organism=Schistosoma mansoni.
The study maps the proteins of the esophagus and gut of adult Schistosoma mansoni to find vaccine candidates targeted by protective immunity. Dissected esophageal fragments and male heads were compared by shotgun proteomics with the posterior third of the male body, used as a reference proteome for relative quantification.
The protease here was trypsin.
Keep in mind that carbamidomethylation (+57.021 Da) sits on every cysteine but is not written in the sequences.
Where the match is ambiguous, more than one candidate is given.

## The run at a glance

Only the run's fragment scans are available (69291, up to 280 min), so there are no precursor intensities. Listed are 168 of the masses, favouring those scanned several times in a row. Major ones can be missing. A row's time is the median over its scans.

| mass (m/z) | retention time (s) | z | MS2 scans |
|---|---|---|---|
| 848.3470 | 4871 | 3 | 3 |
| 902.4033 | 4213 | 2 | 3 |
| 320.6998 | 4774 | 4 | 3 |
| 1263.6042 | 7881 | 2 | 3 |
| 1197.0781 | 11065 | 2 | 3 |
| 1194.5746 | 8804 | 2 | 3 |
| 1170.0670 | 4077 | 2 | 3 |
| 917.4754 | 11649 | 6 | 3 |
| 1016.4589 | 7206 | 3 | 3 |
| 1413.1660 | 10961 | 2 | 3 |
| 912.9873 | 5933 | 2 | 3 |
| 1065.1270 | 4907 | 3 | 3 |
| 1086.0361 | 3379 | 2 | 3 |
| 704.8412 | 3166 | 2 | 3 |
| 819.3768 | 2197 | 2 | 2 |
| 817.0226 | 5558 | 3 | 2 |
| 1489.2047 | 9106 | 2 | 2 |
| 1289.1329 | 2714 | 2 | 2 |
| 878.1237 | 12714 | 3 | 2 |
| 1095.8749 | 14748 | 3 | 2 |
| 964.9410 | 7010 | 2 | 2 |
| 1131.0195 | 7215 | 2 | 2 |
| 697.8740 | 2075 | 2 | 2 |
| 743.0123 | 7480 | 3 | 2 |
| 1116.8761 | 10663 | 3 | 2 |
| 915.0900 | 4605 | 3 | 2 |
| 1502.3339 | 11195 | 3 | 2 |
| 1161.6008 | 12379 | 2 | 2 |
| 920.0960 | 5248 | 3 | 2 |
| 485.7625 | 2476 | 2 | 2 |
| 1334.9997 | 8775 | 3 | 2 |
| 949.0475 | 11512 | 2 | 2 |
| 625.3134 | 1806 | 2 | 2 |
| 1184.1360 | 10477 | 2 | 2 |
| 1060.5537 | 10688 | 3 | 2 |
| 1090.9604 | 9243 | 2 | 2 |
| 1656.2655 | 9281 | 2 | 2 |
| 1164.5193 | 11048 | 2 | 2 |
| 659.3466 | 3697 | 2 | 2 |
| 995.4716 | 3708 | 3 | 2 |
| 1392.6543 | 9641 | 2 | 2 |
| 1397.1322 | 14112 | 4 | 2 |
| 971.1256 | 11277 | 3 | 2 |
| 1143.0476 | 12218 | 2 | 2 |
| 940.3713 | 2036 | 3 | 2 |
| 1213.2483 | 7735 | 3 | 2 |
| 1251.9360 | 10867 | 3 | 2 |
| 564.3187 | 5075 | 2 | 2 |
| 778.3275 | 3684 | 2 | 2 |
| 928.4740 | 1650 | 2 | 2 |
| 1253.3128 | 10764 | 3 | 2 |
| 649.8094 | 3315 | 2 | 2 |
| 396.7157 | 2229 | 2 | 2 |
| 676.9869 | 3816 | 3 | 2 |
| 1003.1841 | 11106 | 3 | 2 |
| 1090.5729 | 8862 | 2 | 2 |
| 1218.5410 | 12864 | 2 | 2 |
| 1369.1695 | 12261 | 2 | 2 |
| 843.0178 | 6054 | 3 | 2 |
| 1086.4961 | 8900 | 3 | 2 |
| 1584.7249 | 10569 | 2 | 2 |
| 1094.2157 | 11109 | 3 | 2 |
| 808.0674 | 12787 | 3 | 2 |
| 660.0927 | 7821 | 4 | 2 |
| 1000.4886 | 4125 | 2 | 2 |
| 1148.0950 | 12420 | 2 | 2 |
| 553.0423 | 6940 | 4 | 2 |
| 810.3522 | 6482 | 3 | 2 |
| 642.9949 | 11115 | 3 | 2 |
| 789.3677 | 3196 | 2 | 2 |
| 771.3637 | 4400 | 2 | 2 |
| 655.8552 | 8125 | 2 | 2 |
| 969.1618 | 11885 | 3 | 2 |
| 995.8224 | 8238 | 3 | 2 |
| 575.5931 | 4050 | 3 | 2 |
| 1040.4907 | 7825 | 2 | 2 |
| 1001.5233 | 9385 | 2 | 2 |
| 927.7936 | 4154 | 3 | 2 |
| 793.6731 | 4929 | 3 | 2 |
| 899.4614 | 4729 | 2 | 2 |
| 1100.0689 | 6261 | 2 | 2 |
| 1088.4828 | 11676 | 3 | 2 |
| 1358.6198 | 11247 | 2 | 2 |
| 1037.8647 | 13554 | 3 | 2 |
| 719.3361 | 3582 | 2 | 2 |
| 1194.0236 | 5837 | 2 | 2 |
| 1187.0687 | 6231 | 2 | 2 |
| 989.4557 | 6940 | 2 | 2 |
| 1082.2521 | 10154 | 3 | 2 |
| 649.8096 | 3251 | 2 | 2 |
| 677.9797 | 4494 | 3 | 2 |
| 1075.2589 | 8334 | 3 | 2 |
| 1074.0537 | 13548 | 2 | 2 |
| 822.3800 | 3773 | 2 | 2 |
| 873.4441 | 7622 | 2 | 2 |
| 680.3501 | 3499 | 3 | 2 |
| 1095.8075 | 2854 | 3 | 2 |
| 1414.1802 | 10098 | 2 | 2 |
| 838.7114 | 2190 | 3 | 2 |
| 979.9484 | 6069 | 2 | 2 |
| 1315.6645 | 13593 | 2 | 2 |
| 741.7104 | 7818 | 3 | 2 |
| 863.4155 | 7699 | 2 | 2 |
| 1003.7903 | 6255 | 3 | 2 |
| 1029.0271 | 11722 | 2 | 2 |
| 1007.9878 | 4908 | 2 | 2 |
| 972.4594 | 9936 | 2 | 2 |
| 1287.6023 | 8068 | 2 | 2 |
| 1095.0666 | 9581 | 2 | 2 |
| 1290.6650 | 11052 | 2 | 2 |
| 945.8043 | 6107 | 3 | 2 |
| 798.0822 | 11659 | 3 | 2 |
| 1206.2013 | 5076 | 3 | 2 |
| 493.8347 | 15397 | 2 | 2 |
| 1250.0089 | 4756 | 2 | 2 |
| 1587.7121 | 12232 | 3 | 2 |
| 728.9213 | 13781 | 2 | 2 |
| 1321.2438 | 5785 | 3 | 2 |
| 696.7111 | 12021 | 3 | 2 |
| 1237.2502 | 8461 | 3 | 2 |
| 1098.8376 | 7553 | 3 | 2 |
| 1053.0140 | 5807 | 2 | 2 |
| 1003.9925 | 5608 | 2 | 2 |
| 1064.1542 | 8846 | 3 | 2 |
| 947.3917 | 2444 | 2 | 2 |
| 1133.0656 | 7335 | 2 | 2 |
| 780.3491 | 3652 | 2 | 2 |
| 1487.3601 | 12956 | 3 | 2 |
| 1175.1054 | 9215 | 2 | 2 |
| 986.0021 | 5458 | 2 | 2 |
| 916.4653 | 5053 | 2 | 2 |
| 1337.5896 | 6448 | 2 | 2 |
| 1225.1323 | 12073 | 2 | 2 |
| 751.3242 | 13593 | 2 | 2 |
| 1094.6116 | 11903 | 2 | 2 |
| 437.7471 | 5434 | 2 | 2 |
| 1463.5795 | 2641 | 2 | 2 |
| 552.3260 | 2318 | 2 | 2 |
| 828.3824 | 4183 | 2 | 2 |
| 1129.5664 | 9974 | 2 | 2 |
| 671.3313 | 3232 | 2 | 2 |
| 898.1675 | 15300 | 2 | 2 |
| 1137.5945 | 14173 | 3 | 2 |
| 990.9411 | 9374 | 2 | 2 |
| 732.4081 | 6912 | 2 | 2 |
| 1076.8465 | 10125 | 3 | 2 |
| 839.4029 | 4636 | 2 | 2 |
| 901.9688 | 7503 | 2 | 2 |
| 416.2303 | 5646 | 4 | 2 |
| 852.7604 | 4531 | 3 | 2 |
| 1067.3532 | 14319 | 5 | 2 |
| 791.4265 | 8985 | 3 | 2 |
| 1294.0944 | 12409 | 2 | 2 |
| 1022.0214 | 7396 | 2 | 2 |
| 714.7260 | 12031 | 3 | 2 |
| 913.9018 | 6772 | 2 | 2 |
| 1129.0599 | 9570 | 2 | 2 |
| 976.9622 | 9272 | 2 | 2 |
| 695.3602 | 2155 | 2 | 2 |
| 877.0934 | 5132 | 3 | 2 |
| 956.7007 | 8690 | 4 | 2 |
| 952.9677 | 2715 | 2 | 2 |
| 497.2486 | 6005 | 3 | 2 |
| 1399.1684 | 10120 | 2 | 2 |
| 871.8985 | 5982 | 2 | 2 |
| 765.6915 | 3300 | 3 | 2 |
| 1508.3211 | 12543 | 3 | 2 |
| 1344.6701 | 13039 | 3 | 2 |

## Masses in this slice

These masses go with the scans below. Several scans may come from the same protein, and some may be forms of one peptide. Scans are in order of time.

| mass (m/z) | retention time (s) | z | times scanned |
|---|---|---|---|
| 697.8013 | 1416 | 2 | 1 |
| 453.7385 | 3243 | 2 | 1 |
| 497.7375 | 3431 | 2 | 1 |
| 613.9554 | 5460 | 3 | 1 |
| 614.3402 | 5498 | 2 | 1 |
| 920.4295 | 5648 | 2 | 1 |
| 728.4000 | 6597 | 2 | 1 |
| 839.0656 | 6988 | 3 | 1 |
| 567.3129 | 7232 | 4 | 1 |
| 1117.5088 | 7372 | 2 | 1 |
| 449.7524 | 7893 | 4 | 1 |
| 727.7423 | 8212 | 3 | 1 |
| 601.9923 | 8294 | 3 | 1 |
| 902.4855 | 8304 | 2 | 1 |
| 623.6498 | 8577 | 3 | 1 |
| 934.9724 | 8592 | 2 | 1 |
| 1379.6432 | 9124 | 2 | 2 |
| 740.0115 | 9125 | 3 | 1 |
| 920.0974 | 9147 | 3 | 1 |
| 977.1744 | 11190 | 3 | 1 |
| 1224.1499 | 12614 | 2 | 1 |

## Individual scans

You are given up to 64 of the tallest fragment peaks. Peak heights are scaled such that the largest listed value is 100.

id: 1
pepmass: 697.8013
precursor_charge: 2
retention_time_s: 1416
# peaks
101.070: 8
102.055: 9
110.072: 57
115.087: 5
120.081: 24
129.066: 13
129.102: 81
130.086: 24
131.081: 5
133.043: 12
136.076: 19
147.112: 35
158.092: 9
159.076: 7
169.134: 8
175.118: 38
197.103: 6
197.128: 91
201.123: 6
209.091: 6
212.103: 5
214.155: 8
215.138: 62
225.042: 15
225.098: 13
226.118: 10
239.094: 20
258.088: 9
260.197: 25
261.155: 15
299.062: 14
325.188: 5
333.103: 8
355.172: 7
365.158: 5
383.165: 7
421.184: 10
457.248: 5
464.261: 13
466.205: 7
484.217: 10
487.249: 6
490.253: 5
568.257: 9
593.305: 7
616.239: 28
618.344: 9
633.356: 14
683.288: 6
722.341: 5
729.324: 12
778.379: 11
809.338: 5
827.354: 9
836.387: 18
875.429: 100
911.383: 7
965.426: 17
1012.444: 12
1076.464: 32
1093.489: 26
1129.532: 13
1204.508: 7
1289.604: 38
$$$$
Fragment matches: {"147.112": "y1+", "261.155": "y2+", "421.184": "y3+", "568.257": "y4+", "683.288": "y5+", "911.383": "y7+", "1012.444": "y8+", "159.076": "b2+", "383.165": "b4+", "484.217": "b5+", "827.354": "b8+", "129.102": "y1-H2O+", "130.086": "y1-NH3+", "365.158": "b4-H2O+", "466.205": "b5-H2O+", "809.338": "b8-H2O+", "616.239": "b11-NH3++", "131.081": "a2+", "355.172": "a4+", "102.055": "immonium E", "110.072": "immonium H", "120.081": "immonium F", "133.043": "immonium C(cam)"}
Potential peptides:
1. SASHTVEDFCNK	high

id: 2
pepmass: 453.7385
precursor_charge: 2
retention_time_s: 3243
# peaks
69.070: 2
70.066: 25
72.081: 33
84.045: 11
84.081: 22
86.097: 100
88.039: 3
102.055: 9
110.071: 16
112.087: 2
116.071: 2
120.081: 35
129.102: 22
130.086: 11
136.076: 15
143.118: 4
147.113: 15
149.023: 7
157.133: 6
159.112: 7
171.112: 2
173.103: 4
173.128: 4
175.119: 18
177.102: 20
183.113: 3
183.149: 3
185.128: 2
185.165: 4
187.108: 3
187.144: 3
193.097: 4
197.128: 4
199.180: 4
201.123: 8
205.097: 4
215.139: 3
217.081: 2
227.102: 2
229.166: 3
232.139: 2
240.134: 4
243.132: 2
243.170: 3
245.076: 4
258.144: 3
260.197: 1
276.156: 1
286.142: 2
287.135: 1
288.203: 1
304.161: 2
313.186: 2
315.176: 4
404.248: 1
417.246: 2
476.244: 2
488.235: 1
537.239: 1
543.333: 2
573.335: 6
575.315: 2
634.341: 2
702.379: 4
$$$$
Fragment matches: {"175.119": "y1+", "304.161": "y2+", "417.246": "y3+", "573.335": "y5+", "702.379": "y6+", "205.097": "b2+", "287.135": "y2-NH3+", "177.102": "a2+", "215.139": "internal IE-CO", "243.132": "internal IE", "286.142": "internal EGV", "72.081": "immonium V", "84.045": "immonium E-H2O", "86.097": "immonium L/I", "102.055": "immonium E", "112.087": "immonium R-NH3", "120.081": "immonium F"}
Potential peptides:
1. GFEGVIER	high

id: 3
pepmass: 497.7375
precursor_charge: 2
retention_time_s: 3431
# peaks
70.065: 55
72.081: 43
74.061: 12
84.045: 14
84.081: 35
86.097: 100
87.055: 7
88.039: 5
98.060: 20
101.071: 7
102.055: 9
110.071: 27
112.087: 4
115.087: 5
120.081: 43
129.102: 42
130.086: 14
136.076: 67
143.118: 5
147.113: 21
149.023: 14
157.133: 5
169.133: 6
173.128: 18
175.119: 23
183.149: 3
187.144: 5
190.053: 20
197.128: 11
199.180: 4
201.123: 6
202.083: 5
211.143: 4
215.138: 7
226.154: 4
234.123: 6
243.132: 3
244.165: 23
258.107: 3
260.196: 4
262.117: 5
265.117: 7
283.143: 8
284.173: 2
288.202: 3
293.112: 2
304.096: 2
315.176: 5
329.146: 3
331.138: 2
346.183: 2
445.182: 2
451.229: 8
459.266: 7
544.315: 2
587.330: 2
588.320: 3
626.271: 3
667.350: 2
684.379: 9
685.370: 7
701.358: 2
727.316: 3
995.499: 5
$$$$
Fragment matches: {"147.113": "y1+", "244.165": "y2+", "190.053": "b1+", "304.096": "b2+", "129.102": "y1-H2O+", "130.086": "y1-NH3+", "226.154": "y2-H2O+", "70.065": "immonium P", "72.081": "immonium V", "84.081": "immonium K-NH3", "87.055": "immonium N", "120.081": "immonium F"}
Potential peptides:
1. (+42.01)-M(+15.99)NFSNVPK	high

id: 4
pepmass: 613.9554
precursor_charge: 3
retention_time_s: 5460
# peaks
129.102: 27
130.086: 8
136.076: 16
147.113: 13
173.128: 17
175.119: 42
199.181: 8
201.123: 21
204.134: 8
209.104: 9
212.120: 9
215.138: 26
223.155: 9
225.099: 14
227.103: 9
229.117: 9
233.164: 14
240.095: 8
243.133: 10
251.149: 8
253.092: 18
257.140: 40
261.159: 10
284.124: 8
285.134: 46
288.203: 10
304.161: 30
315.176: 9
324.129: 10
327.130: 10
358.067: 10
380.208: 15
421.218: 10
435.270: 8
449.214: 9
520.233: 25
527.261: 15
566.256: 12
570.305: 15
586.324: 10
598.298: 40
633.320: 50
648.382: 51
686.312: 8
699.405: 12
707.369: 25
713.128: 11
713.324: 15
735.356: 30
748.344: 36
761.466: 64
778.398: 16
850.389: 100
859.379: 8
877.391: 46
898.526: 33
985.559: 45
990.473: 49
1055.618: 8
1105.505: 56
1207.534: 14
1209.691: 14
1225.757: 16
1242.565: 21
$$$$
Fragment matches: {"175.119": "y1+", "304.161": "y2+", "520.233": "y4+", "633.320": "y5+", "748.344": "y6+", "877.391": "y7+", "990.473": "y8+", "1105.505": "y9+", "1242.565": "y10+", "285.134": "b2+", "527.261": "b4+", "598.298": "b5+", "735.356": "b6+", "850.389": "b7+", "1207.534": "b10+", "859.379": "y7-H2O+", "380.208": "b3-H2O+", "257.140": "a2+", "570.305": "a5+", "173.128": "internal IS-CO", "201.123": "internal IS", "209.104": "internal AH", "225.099": "internal HD-CO", "229.117": "internal DL", "233.164": "internal FL-CO", "253.092": "internal HD", "261.159": "internal FL", "324.129": "internal AHD"}
Potential peptides:
1. HFLEAHDLEDISEER	high
Looks chimeric with: ELSHLNVFLR [z=2] - b2+ 243.133, y2+ 288.203, y3+ 435.270, y5+ 648.382, y6+ 761.466, y7+ 898.526, y8+ 985.559

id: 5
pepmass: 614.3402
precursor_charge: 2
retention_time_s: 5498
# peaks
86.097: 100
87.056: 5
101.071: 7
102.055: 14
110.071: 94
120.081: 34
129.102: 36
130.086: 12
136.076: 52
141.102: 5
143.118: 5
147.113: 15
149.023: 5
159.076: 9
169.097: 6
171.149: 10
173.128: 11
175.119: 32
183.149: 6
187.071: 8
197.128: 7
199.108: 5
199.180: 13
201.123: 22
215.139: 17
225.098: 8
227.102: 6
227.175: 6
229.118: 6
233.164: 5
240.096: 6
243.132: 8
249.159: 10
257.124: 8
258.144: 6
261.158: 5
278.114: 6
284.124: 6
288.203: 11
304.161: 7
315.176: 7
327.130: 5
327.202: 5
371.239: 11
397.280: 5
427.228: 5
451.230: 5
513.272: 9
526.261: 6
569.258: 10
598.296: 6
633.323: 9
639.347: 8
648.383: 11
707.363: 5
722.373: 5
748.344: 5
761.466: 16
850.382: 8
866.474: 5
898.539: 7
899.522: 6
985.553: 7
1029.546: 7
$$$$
Fragment matches: {"175.119": "y1+", "288.203": "y2+", "648.383": "y5+", "761.466": "y6+", "985.553": "y8+", "243.132": "b2+", "102.055": "a1+", "215.139": "a2+", "173.128": "internal LS-CO", "201.123": "internal LS", "225.098": "internal SH", "233.164": "internal FL-CO", "261.158": "internal FL", "327.202": "internal LNV", "86.097": "immonium L/I", "87.056": "immonium N", "110.071": "immonium H", "120.081": "immonium F"}
Potential peptides:
1. ELSHLNVFLR	fairly high
Looks chimeric with: HFLEAHDLEDISEER [z=3] - y2+ 304.161, b5+ 598.296, y5+ 633.323, y6+ 748.344, b7+ 850.382

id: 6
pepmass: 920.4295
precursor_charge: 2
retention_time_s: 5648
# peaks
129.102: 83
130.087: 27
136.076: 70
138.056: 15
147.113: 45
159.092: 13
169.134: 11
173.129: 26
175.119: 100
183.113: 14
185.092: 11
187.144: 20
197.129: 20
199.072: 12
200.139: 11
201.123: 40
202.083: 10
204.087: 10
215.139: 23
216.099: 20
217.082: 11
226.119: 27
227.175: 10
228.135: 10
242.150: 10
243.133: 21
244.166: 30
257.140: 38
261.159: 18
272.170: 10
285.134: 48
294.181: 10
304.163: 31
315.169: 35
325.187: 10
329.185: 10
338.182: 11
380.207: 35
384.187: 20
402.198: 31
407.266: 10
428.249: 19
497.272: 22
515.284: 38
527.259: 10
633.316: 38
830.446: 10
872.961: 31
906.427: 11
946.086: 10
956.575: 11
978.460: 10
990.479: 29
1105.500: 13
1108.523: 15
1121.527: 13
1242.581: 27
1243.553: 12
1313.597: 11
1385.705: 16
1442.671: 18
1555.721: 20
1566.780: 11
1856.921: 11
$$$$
Same neutral mass as scan 4, at another charge, but 3 min later. Recurring here: that scan's b2+, b4+, y1+, y2+, y5+, y8+ and y9+.
Fragment matches: {"175.119": "y1+", "304.163": "y2+", "633.316": "y5+", "990.479": "y8+", "1105.500": "y9+", "1313.597": "y11+", "1555.721": "y13+", "285.134": "b2+", "527.259": "b4+", "380.207": "b3-H2O+", "257.140": "a2+"}
Potential peptides:
1. HFLEAHDLEDISEER	high

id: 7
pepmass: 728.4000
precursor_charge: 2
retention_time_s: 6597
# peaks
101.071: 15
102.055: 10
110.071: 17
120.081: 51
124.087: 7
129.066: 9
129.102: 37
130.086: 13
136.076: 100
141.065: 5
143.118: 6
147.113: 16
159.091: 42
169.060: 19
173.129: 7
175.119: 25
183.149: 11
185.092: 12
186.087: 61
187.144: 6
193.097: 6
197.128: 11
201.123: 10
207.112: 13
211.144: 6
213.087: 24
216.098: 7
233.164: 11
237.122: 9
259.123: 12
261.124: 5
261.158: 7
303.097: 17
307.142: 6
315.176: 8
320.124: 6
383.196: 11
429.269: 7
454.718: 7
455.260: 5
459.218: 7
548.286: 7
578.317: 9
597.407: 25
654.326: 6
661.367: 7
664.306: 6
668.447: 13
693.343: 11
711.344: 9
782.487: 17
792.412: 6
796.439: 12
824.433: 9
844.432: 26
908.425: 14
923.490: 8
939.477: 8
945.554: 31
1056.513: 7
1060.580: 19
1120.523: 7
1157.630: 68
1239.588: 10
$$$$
Fragment matches: {"175.119": "y1+", "597.407": "y5+", "668.447": "y6+", "782.487": "y7+", "945.554": "y8+", "1060.580": "y9+", "1157.630": "y10+", "186.087": "b2+", "169.060": "b2-NH3+", "101.071": "immonium Q", "136.076": "immonium Y"}
Potential peptides:
1. GQLPDYNAPVILR	high

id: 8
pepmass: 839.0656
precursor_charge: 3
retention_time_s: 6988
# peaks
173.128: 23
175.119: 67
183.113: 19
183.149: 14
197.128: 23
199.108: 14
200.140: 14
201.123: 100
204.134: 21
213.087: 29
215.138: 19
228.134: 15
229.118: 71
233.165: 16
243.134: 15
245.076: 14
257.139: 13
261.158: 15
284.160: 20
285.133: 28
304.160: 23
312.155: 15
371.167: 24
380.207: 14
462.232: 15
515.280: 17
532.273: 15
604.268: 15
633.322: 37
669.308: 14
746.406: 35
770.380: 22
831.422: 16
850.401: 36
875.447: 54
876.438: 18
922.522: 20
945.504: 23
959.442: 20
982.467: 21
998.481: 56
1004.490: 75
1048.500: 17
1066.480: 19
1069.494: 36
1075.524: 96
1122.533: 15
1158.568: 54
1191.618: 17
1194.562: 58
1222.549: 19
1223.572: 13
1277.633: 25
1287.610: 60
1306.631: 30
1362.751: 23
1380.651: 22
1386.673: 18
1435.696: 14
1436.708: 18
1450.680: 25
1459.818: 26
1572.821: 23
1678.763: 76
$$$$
Fragment matches: {"204.134": "y2+", "1194.562": "y10+", "285.133": "b2+", "850.401": "b7+", "604.268": "b10++", "380.207": "b3-H2O+", "257.139": "a2+"}
Potential peptides:
1. HFLEAHDLEDISEERFNEVGK as its M+1 isotope	low

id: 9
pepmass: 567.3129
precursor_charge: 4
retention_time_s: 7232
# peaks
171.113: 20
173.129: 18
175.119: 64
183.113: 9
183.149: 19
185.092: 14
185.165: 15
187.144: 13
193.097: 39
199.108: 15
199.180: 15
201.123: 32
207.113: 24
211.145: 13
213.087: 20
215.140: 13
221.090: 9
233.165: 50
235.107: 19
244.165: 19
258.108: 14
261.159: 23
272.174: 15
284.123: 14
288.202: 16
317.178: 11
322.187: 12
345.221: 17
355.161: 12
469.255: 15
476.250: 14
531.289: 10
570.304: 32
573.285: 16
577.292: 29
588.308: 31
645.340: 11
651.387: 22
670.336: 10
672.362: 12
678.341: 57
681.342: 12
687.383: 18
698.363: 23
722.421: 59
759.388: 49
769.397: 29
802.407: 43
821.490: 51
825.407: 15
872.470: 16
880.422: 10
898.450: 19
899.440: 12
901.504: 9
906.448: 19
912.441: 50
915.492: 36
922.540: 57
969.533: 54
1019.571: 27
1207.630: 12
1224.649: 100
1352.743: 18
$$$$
Fragment matches: {"175.119": "y1+", "322.187": "y2+", "573.285": "y4+", "672.362": "y5+", "759.388": "y6+", "872.470": "y7+", "969.533": "y8+", "1224.649": "y11+", "1352.743": "y12+", "261.159": "b2+", "1207.630": "y11-NH3+", "233.165": "a2+", "258.108": "internal DAA", "284.123": "internal PDA", "355.161": "internal PDAA"}
Potential peptides:
1. FLVSPDAALKPGTPLSVNHFR	high
Looks chimeric with: GYSFTTTAER [z=2] - b2+ 221.090, y4+ 476.250, y5+ 577.292, y6+ 678.341, y7+ 825.407, y8+ 912.441

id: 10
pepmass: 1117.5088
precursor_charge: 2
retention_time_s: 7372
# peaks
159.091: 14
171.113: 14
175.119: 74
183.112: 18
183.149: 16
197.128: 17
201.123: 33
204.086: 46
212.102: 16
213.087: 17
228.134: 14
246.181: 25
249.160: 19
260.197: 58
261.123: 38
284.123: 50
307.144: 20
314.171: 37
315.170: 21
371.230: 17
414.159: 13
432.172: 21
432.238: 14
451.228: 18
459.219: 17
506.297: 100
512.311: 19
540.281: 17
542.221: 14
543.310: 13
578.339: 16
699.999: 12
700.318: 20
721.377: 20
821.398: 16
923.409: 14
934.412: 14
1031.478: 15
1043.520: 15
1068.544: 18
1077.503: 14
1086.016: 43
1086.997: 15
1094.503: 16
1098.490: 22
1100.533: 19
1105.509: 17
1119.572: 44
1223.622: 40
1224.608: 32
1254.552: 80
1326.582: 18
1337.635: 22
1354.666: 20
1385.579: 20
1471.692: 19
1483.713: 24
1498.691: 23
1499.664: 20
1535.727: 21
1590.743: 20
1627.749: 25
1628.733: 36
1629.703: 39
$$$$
Fragment matches: {"260.197": "y2+", "821.398": "y13++", "1254.552": "b10+", "1385.579": "b11+", "1498.691": "b12+", "1627.749": "b13+", "923.409": "b15++", "371.230": "y3-H2O+", "1077.503": "y9-H2O+", "284.123": "b3-H2O+"}
Potential peptides:
1. EATYQNFREDMIEAM(+15.99)ELK	fairly high

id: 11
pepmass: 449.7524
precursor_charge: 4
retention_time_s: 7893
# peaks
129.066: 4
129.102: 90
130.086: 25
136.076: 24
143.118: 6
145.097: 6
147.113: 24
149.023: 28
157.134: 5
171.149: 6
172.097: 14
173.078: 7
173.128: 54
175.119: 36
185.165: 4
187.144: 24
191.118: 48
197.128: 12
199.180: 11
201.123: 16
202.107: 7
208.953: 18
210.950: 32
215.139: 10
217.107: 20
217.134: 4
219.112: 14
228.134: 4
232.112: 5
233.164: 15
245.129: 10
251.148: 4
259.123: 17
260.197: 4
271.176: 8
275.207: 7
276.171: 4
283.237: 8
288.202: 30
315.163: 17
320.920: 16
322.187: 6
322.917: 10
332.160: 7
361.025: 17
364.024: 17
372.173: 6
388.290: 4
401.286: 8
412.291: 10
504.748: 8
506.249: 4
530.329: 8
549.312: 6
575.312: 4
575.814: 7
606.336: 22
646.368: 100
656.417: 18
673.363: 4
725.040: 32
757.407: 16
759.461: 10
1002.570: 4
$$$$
Fragment matches: {"147.113": "y1+", "275.207": "y2+", "388.290": "y3+", "646.368": "y5+", "759.461": "y6+", "1002.570": "y8+", "575.312": "y9++", "219.112": "b2+", "575.814": "b10++", "129.102": "y1-H2O+", "130.086": "y1-NH3+", "673.363": "y11-H2O++", "191.118": "a2+", "372.173": "internal LEE"}
Potential peptides:
1. AFLTTLM(+15.99)DKLEELKK	high

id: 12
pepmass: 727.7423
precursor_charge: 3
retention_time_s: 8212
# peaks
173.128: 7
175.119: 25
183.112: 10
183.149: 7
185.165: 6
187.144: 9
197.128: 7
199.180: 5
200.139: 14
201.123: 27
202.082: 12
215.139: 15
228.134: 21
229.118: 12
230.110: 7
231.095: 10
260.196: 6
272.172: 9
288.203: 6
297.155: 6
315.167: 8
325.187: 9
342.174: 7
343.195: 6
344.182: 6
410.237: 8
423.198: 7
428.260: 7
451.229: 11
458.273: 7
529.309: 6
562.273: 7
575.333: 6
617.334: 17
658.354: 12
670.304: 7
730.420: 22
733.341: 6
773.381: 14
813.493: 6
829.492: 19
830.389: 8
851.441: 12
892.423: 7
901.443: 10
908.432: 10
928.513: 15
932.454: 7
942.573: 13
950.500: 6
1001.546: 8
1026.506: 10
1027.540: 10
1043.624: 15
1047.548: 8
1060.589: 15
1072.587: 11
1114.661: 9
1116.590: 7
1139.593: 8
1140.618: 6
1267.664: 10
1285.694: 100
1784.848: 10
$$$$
Fragment matches: {"260.196": "y2+", "1060.589": "y9+", "1285.694": "y11+", "228.134": "b3+", "342.174": "b4+", "200.139": "a3+", "325.187": "internal VPQ", "343.195": "internal IQT", "670.304": "internal PQSELD"}
Potential peptides:
1. GGLNIQTLVPQSELDKEVIK	medium

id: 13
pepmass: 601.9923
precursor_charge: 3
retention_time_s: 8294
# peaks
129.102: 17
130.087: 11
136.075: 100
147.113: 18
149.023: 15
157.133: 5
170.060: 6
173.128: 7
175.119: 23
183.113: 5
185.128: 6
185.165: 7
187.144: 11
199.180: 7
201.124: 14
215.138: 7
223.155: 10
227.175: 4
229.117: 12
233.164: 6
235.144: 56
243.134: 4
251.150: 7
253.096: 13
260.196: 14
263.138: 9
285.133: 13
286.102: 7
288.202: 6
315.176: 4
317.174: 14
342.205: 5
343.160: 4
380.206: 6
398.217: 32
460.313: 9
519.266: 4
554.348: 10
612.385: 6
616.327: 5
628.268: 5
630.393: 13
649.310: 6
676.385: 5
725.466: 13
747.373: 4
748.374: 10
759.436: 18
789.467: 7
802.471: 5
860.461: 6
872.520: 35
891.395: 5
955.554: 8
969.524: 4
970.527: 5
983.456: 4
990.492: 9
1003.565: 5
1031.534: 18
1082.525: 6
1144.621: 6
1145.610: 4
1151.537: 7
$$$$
Fragment matches: {"147.113": "y1+", "260.196": "y2+", "187.144": "y3++", "460.313": "y4+", "802.471": "y8+", "1031.534": "y10+", "1144.621": "y11+", "263.138": "b2+", "129.102": "y1-H2O+", "130.087": "y1-NH3+", "235.144": "a2+", "343.160": "internal IND", "398.217": "internal LFH", "136.075": "immonium Y"}
Potential peptides:
1. YVLFHINDGGEVSILK	high

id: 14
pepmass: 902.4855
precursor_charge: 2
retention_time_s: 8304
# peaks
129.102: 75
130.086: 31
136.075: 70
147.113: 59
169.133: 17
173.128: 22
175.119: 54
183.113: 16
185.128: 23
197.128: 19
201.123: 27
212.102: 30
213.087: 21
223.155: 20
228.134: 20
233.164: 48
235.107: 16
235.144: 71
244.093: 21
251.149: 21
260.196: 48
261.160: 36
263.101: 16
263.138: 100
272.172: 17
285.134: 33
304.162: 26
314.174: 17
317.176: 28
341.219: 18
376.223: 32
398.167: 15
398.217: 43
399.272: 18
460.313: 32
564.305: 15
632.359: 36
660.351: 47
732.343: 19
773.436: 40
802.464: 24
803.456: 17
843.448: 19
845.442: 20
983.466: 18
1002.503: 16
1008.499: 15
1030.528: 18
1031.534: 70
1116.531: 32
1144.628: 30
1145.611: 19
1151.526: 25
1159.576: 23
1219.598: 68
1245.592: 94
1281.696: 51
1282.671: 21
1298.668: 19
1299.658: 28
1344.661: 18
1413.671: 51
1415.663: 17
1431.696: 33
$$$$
The same neutral mass as scan 13, in a different charge state and at about the same time. Shared peaks include scan 13's b2+, y1+, y2+, y4+, y8+, y10+ and y11+.
Fragment matches: {"147.113": "y1+", "260.196": "y2+", "460.313": "y4+", "802.464": "y8+", "1031.534": "y10+", "1144.628": "y11+", "1281.696": "y12+", "263.138": "b2+", "376.223": "b3+", "660.351": "b5+", "773.436": "b6+", "1002.503": "b8+", "1116.531": "b10+", "1245.592": "b11+", "1344.661": "b12+", "1431.696": "b13+", "129.102": "y1-H2O+", "130.086": "y1-NH3+", "564.305": "y11-NH3++", "1413.671": "b13-H2O+", "235.144": "a2+", "632.359": "a5+", "173.128": "internal SI-CO", "183.113": "internal SI-H2O", "201.123": "internal SI", "223.155": "internal HI-CO", "228.134": "internal IN", "233.164": "internal LF-CO", "244.093": "internal GGE", "251.149": "internal HI", "261.160": "internal LF", "285.134": "internal FH", "398.217": "internal LFH", "136.075": "immonium Y"}
Potential peptides:
1. YVLFHINDGGEVSILK	high

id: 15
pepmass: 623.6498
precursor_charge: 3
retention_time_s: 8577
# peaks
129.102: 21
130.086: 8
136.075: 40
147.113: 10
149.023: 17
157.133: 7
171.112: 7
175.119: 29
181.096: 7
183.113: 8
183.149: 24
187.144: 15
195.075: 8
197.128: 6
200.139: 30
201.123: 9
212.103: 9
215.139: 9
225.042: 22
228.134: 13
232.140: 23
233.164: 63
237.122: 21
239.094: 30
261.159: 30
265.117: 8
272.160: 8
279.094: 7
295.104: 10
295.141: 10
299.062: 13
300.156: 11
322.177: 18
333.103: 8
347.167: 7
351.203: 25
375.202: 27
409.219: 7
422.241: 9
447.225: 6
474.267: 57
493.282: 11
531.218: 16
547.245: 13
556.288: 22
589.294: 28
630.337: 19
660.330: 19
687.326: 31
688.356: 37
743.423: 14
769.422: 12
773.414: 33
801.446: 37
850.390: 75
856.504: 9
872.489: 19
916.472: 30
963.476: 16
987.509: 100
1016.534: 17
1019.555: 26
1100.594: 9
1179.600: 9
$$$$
Fragment matches: {"147.113": "y1+", "422.241": "y3+", "493.282": "y4+", "630.337": "y5+", "743.423": "y6+", "856.504": "y7+", "1016.534": "y8+", "1179.600": "y9+", "212.103": "b2+", "129.102": "y1-H2O+", "130.086": "y1-NH3+", "195.075": "b2-NH3+", "295.141": "b3-H2O+", "136.075": "immonium Y"}
Potential peptides:
1. NPTITYYCLLHAFQK	fairly high
Looks chimeric with: EGPIYMFFSR [z=2] - y1+ 175.119, y3+ 409.219, y4+ 556.288, y5+ 687.326, y6+ 850.390, y7+ 963.476

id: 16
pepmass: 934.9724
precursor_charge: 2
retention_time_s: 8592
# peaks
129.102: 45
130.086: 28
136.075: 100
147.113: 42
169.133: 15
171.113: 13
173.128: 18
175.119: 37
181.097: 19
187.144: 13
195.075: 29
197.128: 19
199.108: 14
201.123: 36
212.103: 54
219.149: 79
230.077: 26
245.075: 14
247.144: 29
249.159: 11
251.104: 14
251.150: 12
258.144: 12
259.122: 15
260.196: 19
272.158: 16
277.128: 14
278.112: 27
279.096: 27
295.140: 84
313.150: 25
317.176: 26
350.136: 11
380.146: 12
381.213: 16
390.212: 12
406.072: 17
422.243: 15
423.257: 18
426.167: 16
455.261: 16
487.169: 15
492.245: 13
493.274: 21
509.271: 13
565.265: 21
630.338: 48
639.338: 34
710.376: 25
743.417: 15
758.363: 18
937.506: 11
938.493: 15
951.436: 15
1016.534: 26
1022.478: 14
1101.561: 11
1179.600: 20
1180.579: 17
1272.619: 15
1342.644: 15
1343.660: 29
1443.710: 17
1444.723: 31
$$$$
Same neutral mass as scan 15, at another charge and at about the same time. Recurring here: that scan's b2+, y1+, y3+, y4+, y5+, y6+, y8+ and y9+.
Fragment matches: {"147.113": "y1+", "422.243": "y3+", "493.274": "y4+", "630.338": "y5+", "743.417": "y6+", "1016.534": "y8+", "1179.600": "y9+", "1443.710": "y11+", "212.103": "b2+", "313.150": "b3+", "129.102": "y1-H2O+", "130.086": "y1-NH3+", "258.144": "y2-NH3+", "195.075": "b2-NH3+", "295.140": "b3-H2O+", "509.271": "b5-H2O+", "136.075": "immonium Y"}
Potential peptides:
1. NPTITYYCLLHAFQK	high

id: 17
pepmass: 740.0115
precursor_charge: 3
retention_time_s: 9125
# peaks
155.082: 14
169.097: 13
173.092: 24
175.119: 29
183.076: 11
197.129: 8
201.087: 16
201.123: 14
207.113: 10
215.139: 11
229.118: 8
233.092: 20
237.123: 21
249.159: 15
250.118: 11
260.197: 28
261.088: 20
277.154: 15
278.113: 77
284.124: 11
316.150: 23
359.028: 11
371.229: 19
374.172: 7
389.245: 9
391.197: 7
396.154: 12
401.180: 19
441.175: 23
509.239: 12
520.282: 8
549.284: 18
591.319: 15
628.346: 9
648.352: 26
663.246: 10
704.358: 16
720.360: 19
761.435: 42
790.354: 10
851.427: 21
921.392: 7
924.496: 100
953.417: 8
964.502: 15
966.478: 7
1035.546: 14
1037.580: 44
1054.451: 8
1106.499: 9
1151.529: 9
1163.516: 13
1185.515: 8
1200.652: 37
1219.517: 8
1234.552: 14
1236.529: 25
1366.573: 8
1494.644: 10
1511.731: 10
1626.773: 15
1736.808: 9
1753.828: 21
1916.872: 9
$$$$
Fragment matches: {"260.197": "y2+", "389.245": "y3+", "520.282": "y4+", "591.319": "y5+", "720.360": "y6+", "964.502": "y8+", "1511.731": "y12+", "1753.828": "y14+", "1916.872": "y15+", "201.087": "b2+", "371.229": "y3-H2O+", "1736.808": "y14-NH3+", "183.076": "b2-H2O+", "284.124": "b3-H2O+", "1236.529": "b10-H2O+", "173.092": "a2+", "401.180": "internal RED"}
Potential peptides:
1. EATYQNFREDMIEAMELK	high
Looks chimeric with: YNYLYLVCLTR [z=2] - y1+ 175.119, b2+ 278.113, b3+ 441.175, y4+ 549.284, y5+ 648.352, y6+ 761.435, y7+ 924.496, y8+ 1037.580, y9+ 1200.652

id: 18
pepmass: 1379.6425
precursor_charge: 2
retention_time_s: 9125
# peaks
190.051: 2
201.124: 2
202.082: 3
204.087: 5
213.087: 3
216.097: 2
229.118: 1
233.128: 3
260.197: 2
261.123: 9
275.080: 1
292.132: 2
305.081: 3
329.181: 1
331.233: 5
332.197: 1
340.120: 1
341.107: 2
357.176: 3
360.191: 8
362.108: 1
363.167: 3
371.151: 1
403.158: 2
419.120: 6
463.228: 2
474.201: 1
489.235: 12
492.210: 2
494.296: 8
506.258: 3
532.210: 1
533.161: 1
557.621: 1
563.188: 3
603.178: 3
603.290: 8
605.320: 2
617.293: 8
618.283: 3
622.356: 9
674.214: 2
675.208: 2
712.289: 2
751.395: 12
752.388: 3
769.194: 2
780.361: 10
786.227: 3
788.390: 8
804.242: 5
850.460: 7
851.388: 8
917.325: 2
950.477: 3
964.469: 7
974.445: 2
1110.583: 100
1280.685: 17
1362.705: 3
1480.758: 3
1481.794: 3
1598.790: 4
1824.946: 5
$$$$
Fragment matches: {"260.197": "y2+", "331.233": "y3+", "494.296": "y4+", "622.356": "y5+", "751.395": "y6+", "850.460": "y7+", "1110.583": "y9+", "1280.685": "y11+", "1824.946": "y16+", "202.082": "b2+", "403.158": "b4+", "563.188": "b5+", "674.214": "b6-H2O+", "675.208": "b6-NH3+", "804.242": "b7-NH3+", "917.325": "b8-NH3+", "261.123": "a3+", "201.124": "internal TV", "216.097": "internal TN", "229.118": "internal VE", "275.080": "internal NC", "292.132": "internal QY", "329.181": "internal ITN", "357.176": "internal VEQ", "360.191": "internal PYV", "363.167": "internal QYA", "419.120": "internal CEE", "489.235": "internal PYVE", "492.210": "internal EQYA", "532.210": "internal CEEI", "617.293": "internal PYVEQ"}
Potential peptides:
1. SNSNCEEITNETVGIPYVEQYALK	high

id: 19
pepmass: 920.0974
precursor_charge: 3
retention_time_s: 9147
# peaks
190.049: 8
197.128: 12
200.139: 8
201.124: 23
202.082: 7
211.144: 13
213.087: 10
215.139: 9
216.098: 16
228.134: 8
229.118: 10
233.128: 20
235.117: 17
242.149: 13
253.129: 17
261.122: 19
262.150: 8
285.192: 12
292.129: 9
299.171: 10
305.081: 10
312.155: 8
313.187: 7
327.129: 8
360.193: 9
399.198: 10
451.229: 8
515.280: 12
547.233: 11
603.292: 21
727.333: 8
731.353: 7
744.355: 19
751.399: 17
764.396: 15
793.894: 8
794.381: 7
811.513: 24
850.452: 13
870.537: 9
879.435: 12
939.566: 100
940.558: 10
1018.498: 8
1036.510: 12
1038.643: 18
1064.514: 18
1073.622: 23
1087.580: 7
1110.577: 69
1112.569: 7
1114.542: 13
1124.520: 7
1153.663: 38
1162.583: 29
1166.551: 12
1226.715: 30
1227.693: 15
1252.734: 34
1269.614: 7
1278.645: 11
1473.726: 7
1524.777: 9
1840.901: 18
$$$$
The same neutral mass as scan 18, in a different charge state and at about the same time. The peaks in common include that scan's b2+, y6+, y7+ and y9+.
Fragment matches: {"751.399": "y6+", "850.452": "y7+", "1110.577": "y9+", "202.082": "b2+", "261.122": "a3+"}
Potential peptides:
1. SNSNCEEITNETVGIPYVEQYALK	low

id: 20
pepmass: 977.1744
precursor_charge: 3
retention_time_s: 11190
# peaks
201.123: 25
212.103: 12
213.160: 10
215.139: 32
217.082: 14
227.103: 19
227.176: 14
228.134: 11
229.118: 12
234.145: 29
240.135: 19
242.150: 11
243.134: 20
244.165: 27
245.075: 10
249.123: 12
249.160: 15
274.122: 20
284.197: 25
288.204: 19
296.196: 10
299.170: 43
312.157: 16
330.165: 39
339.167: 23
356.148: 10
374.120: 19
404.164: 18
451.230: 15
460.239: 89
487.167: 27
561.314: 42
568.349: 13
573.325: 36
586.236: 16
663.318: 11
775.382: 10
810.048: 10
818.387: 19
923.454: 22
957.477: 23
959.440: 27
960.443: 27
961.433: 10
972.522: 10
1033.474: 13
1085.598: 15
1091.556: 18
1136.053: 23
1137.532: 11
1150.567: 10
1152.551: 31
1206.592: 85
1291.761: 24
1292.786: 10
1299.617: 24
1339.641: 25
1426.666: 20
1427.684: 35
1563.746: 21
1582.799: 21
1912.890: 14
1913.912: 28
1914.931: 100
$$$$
Fragment matches: {"288.204": "y2+", "561.314": "y4+", "1339.641": "y10+", "1426.666": "y11+", "1563.746": "y12+", "1913.912": "y16+", "957.477": "y16++", "284.197": "b3+", "330.165": "y5-NH3++", "1914.931": "y16+ iso1"}
Potential peptides:
1. LGLIYVPGTTPGPVHSYCLLNDSWLR as its M+1 isotope	medium

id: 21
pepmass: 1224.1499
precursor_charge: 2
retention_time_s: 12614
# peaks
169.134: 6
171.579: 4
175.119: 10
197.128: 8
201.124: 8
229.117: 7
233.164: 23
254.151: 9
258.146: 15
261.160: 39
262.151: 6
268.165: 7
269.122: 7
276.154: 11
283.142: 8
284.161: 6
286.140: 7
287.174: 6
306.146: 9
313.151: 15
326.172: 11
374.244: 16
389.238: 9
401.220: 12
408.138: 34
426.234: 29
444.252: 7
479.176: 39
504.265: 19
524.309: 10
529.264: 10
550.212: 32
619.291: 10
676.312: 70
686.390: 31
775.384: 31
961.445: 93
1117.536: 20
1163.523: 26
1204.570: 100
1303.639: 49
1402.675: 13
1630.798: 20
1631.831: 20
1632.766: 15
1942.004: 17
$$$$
Fragment matches: {"276.154": "y2+", "389.238": "y3+", "504.265": "y4+", "619.291": "y5+", "676.312": "y6+", "775.384": "y7+", "961.445": "y9+", "1117.536": "y11+", "1204.570": "y12+", "1303.639": "y13+", "1630.798": "y16+", "261.160": "b2+", "374.244": "b3+", "258.146": "y2-H2O+", "686.390": "b7-H2O+", "233.164": "a2+", "201.124": "internal LS", "229.117": "internal LD", "286.140": "internal VGE"}
Potential peptides:
1. LFLSAATLLDVVSGVGEVGDDIEK	high

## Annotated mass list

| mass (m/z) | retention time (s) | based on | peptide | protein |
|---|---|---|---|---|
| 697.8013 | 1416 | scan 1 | SASHTVEDFCNK | Developmentally-regulated GTP-binding protein 1 (A0A3Q0KT52) |
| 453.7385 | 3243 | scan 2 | GFEGVIER | Large ribosomal subunit protein uL3m (C4QKQ4) |
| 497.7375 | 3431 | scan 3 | (+42.01)-M(+15.99)NFSNVPK | Vta1 domain-containing protein (G4VTT5) |
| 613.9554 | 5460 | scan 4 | HFLEAHDLEDISEER | Putative actin-depolymerizing factor (G4VGX1) |
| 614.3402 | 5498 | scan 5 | ELSHLNVFLR | Vta1 domain-containing protein (G4VTT5) |
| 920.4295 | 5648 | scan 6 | HFLEAHDLEDISEER | Putative actin-depolymerizing factor (G4VGX1) |
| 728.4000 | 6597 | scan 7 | GQLPDYNAPVILR | Developmentally-regulated GTP-binding protein 1 (A0A3Q0KT52) |
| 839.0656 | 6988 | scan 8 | HFLEAHDLEDISEERFNEVGK as its M+1 isotope (only a guess) | Putative actin-depolymerizing factor (G4VGX1), if the peptide is right |
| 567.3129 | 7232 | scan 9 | FLVSPDAALKPGTPLSVNHFR | Large ribosomal subunit protein uL3m (C4QKQ4) |
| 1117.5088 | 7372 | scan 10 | EATYQNFREDMIEAM(+15.99)ELK | Putative actin-depolymerizing factor (G4VGX1) |
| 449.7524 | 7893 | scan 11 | AFLTTLM(+15.99)DKLEELKK | Vta1 domain-containing protein (G4VTT5) |
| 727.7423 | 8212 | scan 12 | GGLNIQTLVPQSELDKEVIK (uncertain) | Developmentally-regulated GTP-binding protein 1 (A0A3Q0KT52), if the peptide is right |
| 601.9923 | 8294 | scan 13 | YVLFHINDGGEVSILK | Putative actin-depolymerizing factor (G4VGX1) |
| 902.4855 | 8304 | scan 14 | YVLFHINDGGEVSILK | Putative actin-depolymerizing factor (G4VGX1) |
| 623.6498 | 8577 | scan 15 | NPTITYYCLLHAFQK | Vta1 domain-containing protein (G4VTT5) |
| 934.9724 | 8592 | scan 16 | NPTITYYCLLHAFQK | Vta1 domain-containing protein (G4VTT5) |
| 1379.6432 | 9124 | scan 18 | SNSNCEEITNETVGIPYVEQYALK | Vta1 domain-containing protein (G4VTT5) |
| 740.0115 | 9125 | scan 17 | EATYQNFREDMIEAMELK | Putative actin-depolymerizing factor (G4VGX1) |
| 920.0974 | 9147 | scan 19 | SNSNCEEITNETVGIPYVEQYALK (uncertain) | Vta1 domain-containing protein (G4VTT5), if the peptide is right |
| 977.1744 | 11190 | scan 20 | LGLIYVPGTTPGPVHSYCLLNDSWLR as its M+1 isotope (uncertain) | Large ribosomal subunit protein uL3m (C4QKQ4), if the peptide is right |
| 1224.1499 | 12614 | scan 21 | LFLSAATLLDVVSGVGEVGDDIEK | Vta1 domain-containing protein (G4VTT5) |

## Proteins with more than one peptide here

- Scans 1 and 7: 2 peptides of Developmentally-regulated GTP-binding protein 1 (A0A3Q0KT52). These scans cover residues 314-338 of its 382 residues. Scan 12 may belong here too.
- Scans 2 and 9: 2 peptides of Large ribosomal subunit protein uL3m (C4QKQ4). These scans cover residues 203-223 and 238-245 of its 394 residues. Scan 20 may belong here too.
- Scans 3, 5, 11, 15, 16, 18 and 21: 6 peptides of Vta1 domain-containing protein (G4VTT5). These scans cover residues 1-18, 27-41, 54-92 and 113-136 of its 258 residues. Scan 19 may belong here too.
- Scans 4, 6, 10, 13, 14 and 17: 3 peptides of Putative actin-depolymerizing factor (G4VGX1). These scans cover residues 26-41, 46-63 and 115-129 of its 140 residues. Scan 8 may belong here too.